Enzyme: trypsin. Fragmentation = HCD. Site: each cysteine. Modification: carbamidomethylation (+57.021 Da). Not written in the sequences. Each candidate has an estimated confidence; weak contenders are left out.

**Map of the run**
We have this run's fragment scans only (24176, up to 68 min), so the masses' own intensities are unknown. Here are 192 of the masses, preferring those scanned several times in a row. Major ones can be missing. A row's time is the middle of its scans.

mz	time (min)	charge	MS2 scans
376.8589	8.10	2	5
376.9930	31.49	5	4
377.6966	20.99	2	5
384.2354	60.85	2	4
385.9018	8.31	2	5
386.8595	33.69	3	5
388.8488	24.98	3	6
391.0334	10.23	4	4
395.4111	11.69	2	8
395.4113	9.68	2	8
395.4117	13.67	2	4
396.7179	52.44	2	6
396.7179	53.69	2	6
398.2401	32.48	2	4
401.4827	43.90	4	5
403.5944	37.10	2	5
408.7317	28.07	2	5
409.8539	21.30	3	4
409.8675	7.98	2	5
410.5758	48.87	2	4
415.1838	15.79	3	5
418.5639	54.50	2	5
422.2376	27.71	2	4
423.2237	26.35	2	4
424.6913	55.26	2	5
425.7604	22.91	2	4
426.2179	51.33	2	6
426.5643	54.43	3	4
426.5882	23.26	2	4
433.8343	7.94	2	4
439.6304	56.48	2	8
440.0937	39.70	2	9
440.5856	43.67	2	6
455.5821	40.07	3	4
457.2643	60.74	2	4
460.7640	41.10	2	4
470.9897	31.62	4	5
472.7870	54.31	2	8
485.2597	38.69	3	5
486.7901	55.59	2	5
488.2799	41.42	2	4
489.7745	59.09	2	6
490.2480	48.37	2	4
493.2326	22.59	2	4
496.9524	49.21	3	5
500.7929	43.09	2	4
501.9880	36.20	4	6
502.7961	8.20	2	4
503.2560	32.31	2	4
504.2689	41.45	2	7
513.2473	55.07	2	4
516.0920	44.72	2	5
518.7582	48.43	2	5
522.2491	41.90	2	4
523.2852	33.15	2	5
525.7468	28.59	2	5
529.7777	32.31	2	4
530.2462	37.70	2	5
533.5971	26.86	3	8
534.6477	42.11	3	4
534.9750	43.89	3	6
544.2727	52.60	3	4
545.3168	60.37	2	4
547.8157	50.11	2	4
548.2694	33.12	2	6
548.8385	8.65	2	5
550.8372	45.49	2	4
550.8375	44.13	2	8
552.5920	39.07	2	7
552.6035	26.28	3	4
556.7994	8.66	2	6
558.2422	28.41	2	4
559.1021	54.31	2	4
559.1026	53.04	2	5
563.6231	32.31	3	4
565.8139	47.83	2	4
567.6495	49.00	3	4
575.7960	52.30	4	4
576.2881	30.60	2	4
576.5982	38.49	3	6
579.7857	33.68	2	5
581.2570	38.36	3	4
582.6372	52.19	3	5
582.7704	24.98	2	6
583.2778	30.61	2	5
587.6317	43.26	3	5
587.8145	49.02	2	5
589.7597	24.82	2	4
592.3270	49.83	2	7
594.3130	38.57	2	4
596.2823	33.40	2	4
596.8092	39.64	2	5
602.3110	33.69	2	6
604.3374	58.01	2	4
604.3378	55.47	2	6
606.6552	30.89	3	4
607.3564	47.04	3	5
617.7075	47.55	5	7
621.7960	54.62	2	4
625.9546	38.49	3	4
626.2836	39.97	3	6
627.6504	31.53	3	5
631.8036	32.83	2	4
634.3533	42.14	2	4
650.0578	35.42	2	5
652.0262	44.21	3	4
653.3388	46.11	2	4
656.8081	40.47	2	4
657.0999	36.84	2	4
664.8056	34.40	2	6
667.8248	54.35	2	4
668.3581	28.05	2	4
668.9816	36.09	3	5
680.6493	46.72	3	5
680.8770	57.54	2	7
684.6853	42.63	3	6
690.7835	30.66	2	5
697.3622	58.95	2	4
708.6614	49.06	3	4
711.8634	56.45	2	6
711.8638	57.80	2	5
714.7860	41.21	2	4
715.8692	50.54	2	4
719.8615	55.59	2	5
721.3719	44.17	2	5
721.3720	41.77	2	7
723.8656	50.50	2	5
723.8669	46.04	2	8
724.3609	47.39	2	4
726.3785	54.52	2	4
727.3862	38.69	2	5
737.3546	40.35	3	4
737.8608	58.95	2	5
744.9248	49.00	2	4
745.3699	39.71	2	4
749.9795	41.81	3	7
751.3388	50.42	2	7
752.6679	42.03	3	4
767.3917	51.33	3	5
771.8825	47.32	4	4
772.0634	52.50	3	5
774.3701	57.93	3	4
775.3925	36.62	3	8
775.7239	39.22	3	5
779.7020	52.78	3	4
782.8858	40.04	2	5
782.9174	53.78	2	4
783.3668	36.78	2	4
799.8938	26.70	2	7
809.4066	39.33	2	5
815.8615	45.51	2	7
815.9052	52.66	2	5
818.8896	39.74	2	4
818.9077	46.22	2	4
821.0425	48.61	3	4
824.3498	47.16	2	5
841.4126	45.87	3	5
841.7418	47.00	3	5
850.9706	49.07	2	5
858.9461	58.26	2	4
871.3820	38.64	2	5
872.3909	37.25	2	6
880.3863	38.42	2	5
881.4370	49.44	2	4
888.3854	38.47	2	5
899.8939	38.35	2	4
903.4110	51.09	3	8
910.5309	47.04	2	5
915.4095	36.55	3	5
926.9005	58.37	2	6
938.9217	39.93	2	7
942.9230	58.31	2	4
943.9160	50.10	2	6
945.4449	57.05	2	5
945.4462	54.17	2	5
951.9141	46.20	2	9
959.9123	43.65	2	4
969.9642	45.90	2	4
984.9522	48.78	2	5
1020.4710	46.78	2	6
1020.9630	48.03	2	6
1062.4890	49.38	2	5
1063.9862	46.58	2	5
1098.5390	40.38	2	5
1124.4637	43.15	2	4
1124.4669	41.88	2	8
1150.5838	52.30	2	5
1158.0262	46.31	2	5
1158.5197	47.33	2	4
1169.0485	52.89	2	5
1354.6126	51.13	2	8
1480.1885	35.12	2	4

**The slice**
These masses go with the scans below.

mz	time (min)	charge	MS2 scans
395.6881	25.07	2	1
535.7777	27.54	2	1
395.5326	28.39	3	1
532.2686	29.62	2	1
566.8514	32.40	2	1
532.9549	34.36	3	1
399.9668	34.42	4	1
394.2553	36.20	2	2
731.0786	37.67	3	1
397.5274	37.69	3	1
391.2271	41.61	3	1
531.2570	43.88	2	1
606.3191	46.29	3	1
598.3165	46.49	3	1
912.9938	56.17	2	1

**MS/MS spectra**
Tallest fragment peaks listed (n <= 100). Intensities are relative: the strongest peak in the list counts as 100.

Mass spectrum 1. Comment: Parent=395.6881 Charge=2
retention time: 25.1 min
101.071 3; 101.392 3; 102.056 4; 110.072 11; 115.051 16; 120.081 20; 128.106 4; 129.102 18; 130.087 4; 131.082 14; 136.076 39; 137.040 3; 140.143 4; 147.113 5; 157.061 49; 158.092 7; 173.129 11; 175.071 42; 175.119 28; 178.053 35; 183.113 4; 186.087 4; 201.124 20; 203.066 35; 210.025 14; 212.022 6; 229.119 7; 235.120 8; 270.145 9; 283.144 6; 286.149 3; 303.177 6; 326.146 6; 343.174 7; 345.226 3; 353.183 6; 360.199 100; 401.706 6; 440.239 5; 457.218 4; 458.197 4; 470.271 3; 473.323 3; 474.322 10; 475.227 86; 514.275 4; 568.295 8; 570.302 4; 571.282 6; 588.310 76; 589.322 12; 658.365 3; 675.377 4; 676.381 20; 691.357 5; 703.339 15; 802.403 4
Best candidate: SDLDGQR
Conf.: 0.99
Peak assignments: {"101.071": "Imm-Q", "158.092": "y1-NH3", "175.071": "a2", "175.119": "y1", "186.087": "GQ internal", "201.124": "DL-CO internal", "203.066": "b2", "229.119": "DL internal", "286.149": "y2-NH3", "303.177": "y2", "343.174": "y3-NH3", "360.199": "y3", "457.218": "y4-H2O", "458.197": "y4-NH3", "475.227": "y4", "570.302": "y5-H2O", "571.282": "y5-NH3", "588.310": "y5", "703.339": "y6"}

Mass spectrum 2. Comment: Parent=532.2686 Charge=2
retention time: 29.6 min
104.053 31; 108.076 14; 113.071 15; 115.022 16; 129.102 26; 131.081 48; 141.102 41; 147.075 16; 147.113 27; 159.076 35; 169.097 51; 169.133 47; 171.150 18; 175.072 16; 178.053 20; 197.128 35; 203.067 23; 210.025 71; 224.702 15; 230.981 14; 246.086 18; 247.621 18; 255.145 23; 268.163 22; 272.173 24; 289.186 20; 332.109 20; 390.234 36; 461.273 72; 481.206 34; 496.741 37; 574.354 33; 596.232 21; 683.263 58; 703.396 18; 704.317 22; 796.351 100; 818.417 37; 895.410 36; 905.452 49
Best candidate: ASSDELATAAK
Conf.: 0.99
Peak assignments: {"129.102": "y1-H2O", "131.081": "a2", "147.113": "y1", "159.076": "b2", "289.186": "y3", "332.109": "SDE internal", "390.234": "y4", "461.273": "y5", "496.741": "y10(2+)", "574.354": "y6", "703.396": "y7", "818.417": "y8", "905.452": "y9"}

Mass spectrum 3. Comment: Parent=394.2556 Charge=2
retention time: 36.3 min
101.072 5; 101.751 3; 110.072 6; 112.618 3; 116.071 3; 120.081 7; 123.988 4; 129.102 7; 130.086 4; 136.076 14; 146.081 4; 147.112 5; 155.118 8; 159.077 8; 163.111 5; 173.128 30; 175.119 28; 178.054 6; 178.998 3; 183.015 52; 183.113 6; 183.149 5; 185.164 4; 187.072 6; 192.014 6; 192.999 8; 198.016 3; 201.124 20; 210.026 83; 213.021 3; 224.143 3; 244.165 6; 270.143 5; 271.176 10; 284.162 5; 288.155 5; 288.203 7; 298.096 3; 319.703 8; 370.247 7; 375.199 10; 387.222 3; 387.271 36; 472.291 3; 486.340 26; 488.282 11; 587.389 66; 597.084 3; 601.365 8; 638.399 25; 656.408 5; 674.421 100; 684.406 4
Best candidate: ISTVVIR
Conf.: 0.99
Peak assignments: {"173.128": "a2", "175.119": "y1", "183.113": "b2-H2O", "201.124": "b2", "270.143": "STV-H2O internal", "271.176": "y2-NH3", "284.162": "b3-H2O", "288.155": "STV internal", "288.203": "y2", "370.247": "y3-NH3", "387.222": "STVV internal", "387.271": "y3", "486.340": "y4", "587.389": "y5", "656.408": "y6-H2O", "674.421": "y6"}

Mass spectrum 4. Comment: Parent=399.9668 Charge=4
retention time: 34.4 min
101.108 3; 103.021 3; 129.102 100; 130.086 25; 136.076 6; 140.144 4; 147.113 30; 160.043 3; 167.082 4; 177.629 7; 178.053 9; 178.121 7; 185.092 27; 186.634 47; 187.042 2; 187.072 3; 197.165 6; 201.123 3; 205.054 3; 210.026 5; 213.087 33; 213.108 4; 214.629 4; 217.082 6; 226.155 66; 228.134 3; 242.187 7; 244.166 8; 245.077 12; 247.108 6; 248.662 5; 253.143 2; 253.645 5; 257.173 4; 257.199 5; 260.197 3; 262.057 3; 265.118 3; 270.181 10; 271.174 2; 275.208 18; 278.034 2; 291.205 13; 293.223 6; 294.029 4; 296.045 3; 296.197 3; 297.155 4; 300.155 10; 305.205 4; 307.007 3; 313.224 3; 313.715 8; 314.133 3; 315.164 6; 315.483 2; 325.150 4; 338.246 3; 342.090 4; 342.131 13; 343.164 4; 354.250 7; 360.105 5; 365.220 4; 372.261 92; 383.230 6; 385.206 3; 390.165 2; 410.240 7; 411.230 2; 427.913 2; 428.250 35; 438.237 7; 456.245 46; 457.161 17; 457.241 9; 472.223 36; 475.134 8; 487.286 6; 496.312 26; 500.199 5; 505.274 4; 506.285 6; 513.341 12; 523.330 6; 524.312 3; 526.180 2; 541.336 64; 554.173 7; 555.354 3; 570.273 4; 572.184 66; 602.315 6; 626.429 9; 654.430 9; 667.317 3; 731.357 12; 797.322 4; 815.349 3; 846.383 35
Best candidate: IKADLIPDEDDPKK
Conf.: 0.99
Peak assignments: {"101.108": "Imm-K", "129.102": "y1-H2O", "130.086": "y1-NH3", "147.113": "y1", "178.121": "y3-NH3(2+)", "186.634": "y3(2+)", "214.629": "b4(2+)", "242.187": "b2", "257.199": "y2-H2O", "271.174": "b5(2+)", "275.208": "y2", "296.197": "b3-NH3", "300.155": "ADL internal", "313.224": "b3", "342.131": "PDE internal", "354.250": "y3-H2O", "360.105": "DED internal", "372.261": "y3", "410.240": "b4-H2O", "428.250": "b4", "472.223": "y8(2+)", "475.134": "DEDD internal", "487.286": "y4", "513.341": "a5", "523.330": "b5-H2O", "524.312": "b5-NH3", "541.336": "b5", "572.184": "PDEDD internal", "602.315": "y5", "731.357": "y6", "846.383": "y7"}

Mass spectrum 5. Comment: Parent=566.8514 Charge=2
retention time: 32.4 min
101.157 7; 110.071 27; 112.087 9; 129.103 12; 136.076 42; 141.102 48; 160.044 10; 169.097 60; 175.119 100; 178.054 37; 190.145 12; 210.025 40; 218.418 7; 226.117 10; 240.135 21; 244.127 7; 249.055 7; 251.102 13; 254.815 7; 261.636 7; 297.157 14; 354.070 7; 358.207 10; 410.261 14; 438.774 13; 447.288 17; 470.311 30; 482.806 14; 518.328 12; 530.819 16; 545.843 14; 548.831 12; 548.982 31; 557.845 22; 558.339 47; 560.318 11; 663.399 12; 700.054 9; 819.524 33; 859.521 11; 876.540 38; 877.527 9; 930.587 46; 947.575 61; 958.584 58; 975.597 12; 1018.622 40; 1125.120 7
Best candidate: PAAGPLRPVVR
Conf.: 0.99
Peak assignments: {"112.087": "Imm-R-NH3", "141.102": "a2", "169.097": "b2", "175.119": "y1", "226.117": "AGP internal", "240.135": "b3", "297.157": "b4", "410.261": "y7-NH3(2+)", "438.774": "y8-NH3(2+)", "447.288": "y8(2+)", "470.311": "y4", "482.806": "y9(2+)", "518.328": "y10(2+)", "557.845": "precursor-H2O(2+)", "558.339": "precursor-NH3(2+)", "663.399": "b7", "819.524": "y7-NH3", "859.521": "b9", "876.540": "y8-NH3", "930.587": "a10", "947.575": "y9-NH3", "958.584": "b10", "1018.622": "y10-NH3"}

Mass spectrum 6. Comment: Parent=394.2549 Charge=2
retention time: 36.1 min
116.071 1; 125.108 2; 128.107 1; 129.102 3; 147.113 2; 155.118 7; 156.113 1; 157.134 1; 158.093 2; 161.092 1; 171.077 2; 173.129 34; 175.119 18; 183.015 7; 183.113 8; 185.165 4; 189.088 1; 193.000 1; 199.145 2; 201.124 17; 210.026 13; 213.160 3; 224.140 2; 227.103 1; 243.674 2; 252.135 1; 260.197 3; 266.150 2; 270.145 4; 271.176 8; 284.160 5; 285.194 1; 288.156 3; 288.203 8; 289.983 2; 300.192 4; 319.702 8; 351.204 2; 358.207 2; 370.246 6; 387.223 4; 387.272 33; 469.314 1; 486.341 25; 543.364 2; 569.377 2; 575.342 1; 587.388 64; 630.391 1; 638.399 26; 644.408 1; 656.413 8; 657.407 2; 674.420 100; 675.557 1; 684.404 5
Same precursor as scan 3 and at about the same time. Shared peaks include that scan's b2, y1, y2, y3, y4, y5 and y6.
Best candidate: ISTVVIR
Conf.: 0.99
Peak assignments: {"158.093": "y1-NH3", "161.092": "ST-CO internal", "171.077": "ST-H2O internal", "173.129": "a2", "175.119": "y1", "183.113": "b2-H2O", "185.165": "VI-CO internal", "189.088": "ST internal", "199.145": "VV internal", "201.124": "b2", "213.160": "VI internal", "243.674": "y4(2+)", "270.145": "STV-H2O internal", "271.176": "y2-NH3", "284.160": "b3-H2O", "285.194": "y5-H2O(2+)", "288.156": "STV internal", "288.203": "y2", "300.192": "TVV internal", "370.246": "y3-NH3", "387.223": "STVV internal", "387.272": "y3", "469.314": "y4-NH3", "486.341": "y4", "569.377": "y5-H2O", "587.388": "y5", "656.413": "y6-H2O", "674.420": "y6"}

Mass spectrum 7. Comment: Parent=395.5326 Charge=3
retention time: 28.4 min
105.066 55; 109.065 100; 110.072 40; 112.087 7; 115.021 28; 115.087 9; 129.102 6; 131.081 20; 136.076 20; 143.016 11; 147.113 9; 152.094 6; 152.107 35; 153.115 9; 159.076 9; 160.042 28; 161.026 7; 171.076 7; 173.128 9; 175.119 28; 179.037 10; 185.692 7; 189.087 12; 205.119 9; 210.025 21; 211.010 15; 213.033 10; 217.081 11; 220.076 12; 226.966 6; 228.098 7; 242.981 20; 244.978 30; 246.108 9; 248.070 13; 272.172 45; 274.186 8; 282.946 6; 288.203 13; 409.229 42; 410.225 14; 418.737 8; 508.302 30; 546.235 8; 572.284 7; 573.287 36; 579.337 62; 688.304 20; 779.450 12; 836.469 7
Best candidate: SCTGSLAVHPR
Conf.: 0.99
Peak assignments: {"110.072": "Imm-H", "112.087": "Imm-R-NH3", "175.119": "y1", "205.119": "y3(2+)", "220.076": "a2", "228.098": "TGS-H2O internal", "246.108": "TGS internal", "248.070": "b2", "272.172": "y2", "409.229": "y3", "410.225": "y8-NH3(2+)", "418.737": "y8(2+)", "508.302": "y4", "579.337": "y5", "779.450": "y7", "836.469": "y8"}

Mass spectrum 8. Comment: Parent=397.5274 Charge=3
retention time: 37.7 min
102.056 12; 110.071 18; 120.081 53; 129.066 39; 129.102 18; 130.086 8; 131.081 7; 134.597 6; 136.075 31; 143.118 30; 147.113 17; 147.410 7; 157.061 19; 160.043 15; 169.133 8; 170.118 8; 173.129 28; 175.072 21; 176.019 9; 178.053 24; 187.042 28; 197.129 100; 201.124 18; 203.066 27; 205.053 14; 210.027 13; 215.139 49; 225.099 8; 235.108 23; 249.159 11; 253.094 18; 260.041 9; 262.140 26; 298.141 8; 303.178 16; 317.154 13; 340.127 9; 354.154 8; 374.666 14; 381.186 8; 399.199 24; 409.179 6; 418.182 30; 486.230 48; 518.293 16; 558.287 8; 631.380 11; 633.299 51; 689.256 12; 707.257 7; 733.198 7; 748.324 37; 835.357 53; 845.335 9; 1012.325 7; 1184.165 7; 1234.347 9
Best candidate: EILSDFSHDK
Conf.: 0.99
Peak assignments: {"102.056": "a1", "110.071": "Imm-H", "120.081": "Imm-F", "129.102": "y1-H2O", "130.086": "y1-NH3", "147.113": "y1", "173.129": "LS-CO internal", "175.072": "SD-CO internal", "201.124": "LS internal", "203.066": "SD internal", "215.139": "a2", "225.099": "SH internal", "235.108": "y4-NH3(2+)", "253.094": "HD internal", "262.140": "y2", "317.154": "y5(2+)", "340.127": "SHD internal", "374.666": "y6(2+)", "381.186": "y3-H2O", "399.199": "y3", "409.179": "y7-H2O(2+)", "418.182": "y7(2+)", "486.230": "y4", "633.299": "y5", "748.324": "y6", "835.357": "y7"}

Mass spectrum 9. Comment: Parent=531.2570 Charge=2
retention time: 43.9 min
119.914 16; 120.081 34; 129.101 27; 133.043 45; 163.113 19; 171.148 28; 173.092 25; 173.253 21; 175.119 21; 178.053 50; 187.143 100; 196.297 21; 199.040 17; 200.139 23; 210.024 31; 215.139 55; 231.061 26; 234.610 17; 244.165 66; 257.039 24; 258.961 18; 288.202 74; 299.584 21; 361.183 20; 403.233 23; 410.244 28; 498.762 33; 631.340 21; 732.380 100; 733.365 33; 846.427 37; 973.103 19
Best candidate: DDVTLDDIR
Conf.: 0.99
Peak assignments: {"175.119": "y1", "231.061": "b2", "288.202": "y2", "403.233": "y3", "631.340": "y5", "732.380": "y6"}

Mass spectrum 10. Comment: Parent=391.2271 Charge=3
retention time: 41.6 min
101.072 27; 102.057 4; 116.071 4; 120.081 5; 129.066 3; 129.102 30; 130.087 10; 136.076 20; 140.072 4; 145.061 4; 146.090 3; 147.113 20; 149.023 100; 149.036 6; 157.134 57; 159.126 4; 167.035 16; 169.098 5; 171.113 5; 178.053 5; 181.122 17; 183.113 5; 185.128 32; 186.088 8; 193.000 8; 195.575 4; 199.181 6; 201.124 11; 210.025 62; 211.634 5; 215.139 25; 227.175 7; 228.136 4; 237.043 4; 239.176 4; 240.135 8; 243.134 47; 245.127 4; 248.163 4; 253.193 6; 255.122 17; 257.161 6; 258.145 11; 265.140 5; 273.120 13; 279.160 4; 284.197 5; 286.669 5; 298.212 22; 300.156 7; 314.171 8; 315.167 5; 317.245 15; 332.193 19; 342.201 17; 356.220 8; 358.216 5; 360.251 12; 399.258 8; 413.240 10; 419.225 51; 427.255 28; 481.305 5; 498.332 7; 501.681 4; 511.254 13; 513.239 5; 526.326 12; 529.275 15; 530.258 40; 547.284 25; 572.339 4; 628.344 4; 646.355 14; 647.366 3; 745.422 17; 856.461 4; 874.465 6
Best candidate: ALLEVVQSGQK
Conf.: 0.99
Peak assignments: {"101.072": "Imm-Q", "102.057": "Imm-E", "129.102": "y1-H2O", "130.087": "y1-NH3", "147.113": "y1", "157.134": "a2", "185.128": "b2", "257.161": "y2-H2O", "258.145": "y2-NH3", "265.140": "y5-H2O(2+)", "273.120": "QSG internal", "298.212": "b3", "315.167": "y3-NH3", "332.193": "y3", "342.201": "LEV internal", "356.220": "LLE internal", "399.258": "a4", "419.225": "y4", "427.255": "b4", "498.332": "a5", "526.326": "b5", "529.275": "y5-H2O", "530.258": "y5-NH3", "547.284": "y5", "628.344": "y6-H2O", "646.355": "y6", "745.422": "y7", "856.461": "y8-H2O", "874.465": "y8"}

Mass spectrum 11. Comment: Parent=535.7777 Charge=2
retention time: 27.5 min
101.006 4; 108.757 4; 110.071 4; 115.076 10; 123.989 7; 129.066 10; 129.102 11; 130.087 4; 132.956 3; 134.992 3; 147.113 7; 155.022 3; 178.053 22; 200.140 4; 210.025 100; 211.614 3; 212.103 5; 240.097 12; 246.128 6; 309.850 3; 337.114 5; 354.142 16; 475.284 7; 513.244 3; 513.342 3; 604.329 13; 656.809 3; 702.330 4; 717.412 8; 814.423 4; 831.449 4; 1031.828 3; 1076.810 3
Best candidate: [-17.0265]-QQNLEEAKK
Conf.: 0.99
Peak assignments: {"129.102": "y1-H2O", "130.087": "y1-NH3", "147.113": "y1", "212.103": "a2", "240.097": "b2", "337.114": "b3-NH3", "354.142": "b3", "475.284": "y4", "604.329": "y5", "717.412": "y6", "814.423": "y7-NH3", "831.449": "y7"}

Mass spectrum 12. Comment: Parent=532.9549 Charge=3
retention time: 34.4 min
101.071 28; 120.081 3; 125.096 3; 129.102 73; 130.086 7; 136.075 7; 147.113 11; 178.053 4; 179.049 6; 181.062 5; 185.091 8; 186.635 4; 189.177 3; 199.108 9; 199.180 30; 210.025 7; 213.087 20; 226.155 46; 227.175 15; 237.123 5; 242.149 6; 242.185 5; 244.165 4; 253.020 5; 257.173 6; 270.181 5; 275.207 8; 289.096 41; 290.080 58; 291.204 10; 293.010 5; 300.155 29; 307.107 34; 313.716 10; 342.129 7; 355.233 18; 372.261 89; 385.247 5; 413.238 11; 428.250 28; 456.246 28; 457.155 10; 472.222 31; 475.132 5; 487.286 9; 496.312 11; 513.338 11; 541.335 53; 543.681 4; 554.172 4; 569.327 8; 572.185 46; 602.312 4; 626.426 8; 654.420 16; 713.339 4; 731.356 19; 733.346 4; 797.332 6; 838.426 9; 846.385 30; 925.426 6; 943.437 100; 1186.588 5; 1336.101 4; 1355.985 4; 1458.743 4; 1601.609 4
The same neutral mass as scan 4, in a different charge state and at about the same time. Shared peaks include scan 4's y2, y3, y3(2+), y4, y5, y6, y7 and y8(2+).
Best candidate: IKADLIPDEDDPKK
Conf.: 0.99
Peak assignments: {"129.102": "y1-H2O", "130.086": "y1-NH3", "147.113": "y1", "186.635": "y3(2+)", "242.185": "b2", "275.207": "y2", "300.155": "ADL internal", "342.129": "PDE internal", "355.233": "y3-NH3", "372.261": "y3", "413.238": "ADLI internal", "428.250": "b4", "457.155": "PDED internal", "472.222": "y8(2+)", "475.132": "DEDD internal", "487.286": "y4", "513.338": "a5", "541.335": "b5", "572.185": "PDEDD internal", "602.312": "y5", "626.426": "a6", "654.420": "b6", "713.339": "y6-H2O", "731.356": "y6", "846.385": "y7", "925.426": "y8-H2O", "943.437": "y8"}

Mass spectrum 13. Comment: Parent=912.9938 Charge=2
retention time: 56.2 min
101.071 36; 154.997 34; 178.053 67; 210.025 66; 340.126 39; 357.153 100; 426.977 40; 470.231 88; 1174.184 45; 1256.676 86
Best candidate: NNQLVVNDLNVLDLNK
Conf.: 0.60
Alternative assignments: something unlisted (0.40)
Peak assignments: {"101.071": "Imm-Q", "340.126": "b3-NH3", "357.153": "b3", "470.231": "b4", "1256.676": "y11"}

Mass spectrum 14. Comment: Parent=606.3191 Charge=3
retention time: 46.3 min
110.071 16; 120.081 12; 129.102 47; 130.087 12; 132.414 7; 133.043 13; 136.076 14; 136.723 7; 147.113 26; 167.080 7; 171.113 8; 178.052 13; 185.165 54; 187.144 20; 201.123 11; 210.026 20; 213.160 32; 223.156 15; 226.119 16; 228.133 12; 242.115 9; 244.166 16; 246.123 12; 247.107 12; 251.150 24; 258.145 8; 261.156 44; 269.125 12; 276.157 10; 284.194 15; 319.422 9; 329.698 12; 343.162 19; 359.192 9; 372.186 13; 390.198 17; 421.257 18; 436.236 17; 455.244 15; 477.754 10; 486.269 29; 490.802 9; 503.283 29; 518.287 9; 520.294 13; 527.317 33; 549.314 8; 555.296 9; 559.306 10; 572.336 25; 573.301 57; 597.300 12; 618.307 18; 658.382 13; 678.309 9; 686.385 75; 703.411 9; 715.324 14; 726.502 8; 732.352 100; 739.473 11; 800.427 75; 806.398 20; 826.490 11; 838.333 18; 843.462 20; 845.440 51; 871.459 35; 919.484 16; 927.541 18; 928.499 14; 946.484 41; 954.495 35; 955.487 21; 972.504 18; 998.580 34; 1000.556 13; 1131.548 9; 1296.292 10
Best candidate: TRIDSLNATLNDLENK
Conf.: 0.99
Peak assignments: {"129.102": "y1-H2O", "130.087": "y1-NH3", "147.113": "y1", "201.123": "SL internal", "228.133": "LN internal", "261.156": "y2", "343.162": "LND internal", "372.186": "y3-H2O", "390.198": "y3", "436.236": "b8(2+)", "477.754": "b9-H2O(2+)", "486.269": "b4", "503.283": "y4", "555.296": "b5-H2O", "573.301": "b5", "618.307": "y5", "686.385": "b6", "715.324": "y6-NH3", "732.352": "y6", "800.427": "b7", "845.440": "y7", "871.459": "b8", "946.484": "y8", "954.495": "b9-H2O", "955.487": "b9-NH3", "972.504": "b9", "1131.548": "y10"}

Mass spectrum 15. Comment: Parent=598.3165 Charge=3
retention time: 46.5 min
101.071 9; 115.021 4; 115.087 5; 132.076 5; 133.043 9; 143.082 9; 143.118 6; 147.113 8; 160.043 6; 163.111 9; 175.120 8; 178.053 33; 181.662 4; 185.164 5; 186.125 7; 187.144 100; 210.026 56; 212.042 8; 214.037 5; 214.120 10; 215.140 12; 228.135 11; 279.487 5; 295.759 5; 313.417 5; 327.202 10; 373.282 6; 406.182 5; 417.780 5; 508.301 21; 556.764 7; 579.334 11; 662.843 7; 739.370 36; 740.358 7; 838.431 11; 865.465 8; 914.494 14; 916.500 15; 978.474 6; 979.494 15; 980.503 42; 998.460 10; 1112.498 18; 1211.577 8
Best candidate: AALNVLVNCVCAPVHR
Conf.: 0.99
Peak assignments: {"115.087": "a2", "133.043": "Imm-C(cam)", "143.082": "b2", "175.120": "y1", "327.202": "LNV internal", "508.301": "y4", "556.764": "y9(2+)", "579.334": "y5", "662.843": "y11(2+)", "739.370": "y6", "838.431": "y7", "998.460": "y8", "1112.498": "y9", "1211.577": "y10"}

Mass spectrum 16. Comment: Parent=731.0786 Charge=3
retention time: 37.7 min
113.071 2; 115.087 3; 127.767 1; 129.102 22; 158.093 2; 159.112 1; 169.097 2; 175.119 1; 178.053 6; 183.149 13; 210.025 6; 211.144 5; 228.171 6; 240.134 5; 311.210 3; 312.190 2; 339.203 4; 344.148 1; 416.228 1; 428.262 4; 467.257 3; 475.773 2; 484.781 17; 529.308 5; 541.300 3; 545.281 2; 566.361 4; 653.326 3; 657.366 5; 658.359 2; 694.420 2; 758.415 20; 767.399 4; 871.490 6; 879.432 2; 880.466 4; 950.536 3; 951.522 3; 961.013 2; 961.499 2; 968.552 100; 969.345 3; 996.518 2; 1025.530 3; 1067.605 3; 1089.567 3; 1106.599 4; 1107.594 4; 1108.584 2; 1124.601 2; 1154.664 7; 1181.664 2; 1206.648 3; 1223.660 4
Best candidate: KVPAAVQ[+0.9840]GERSVPITQTGPVR
Conf.: 0.90
Peak assignments: {"158.093": "y1-NH3", "169.097": "PA internal", "175.119": "y1", "211.144": "b2-NH3", "228.171": "b2", "240.134": "PAA internal", "312.190": "PIT internal", "339.203": "b7-H2O(2+)", "428.262": "y4", "475.773": "y9-H2O(2+)", "484.781": "y9(2+)", "529.308": "y5", "541.300": "PITQT internal", "566.361": "b6", "657.366": "y6", "758.415": "y7", "871.490": "y8", "950.536": "y9-H2O", "951.522": "y9-NH3", "968.552": "y9", "1067.605": "y10", "1106.599": "b11-H2O", "1107.594": "b11-NH3", "1124.601": "b11", "1154.664": "y11", "1206.648": "b12-NH3", "1223.660": "b12"}

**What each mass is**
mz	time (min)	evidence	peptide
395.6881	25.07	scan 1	SDLDGQR
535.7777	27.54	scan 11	[-17.0265]-QQNLEEAKK
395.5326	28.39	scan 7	SCTGSLAVHPR
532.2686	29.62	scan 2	ASSDELATAAK
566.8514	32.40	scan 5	PAAGPLRPVVR
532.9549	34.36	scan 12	IKADLIPDEDDPKK
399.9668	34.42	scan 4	IKADLIPDEDDPKK
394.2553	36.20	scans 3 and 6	ISTVVIR
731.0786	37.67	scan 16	KVPAAVQ[+0.9840]GERSVPITQTGPVR
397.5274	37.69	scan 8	EILSDFSHDK
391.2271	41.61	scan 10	ALLEVVQSGQK
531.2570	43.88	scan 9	DDVTLDDIR
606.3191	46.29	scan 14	TRIDSLNATLNDLENK
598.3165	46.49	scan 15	AALNVLVNCVCAPVHR
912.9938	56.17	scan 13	NNQLVVNDLNVLDLNK (uncertain)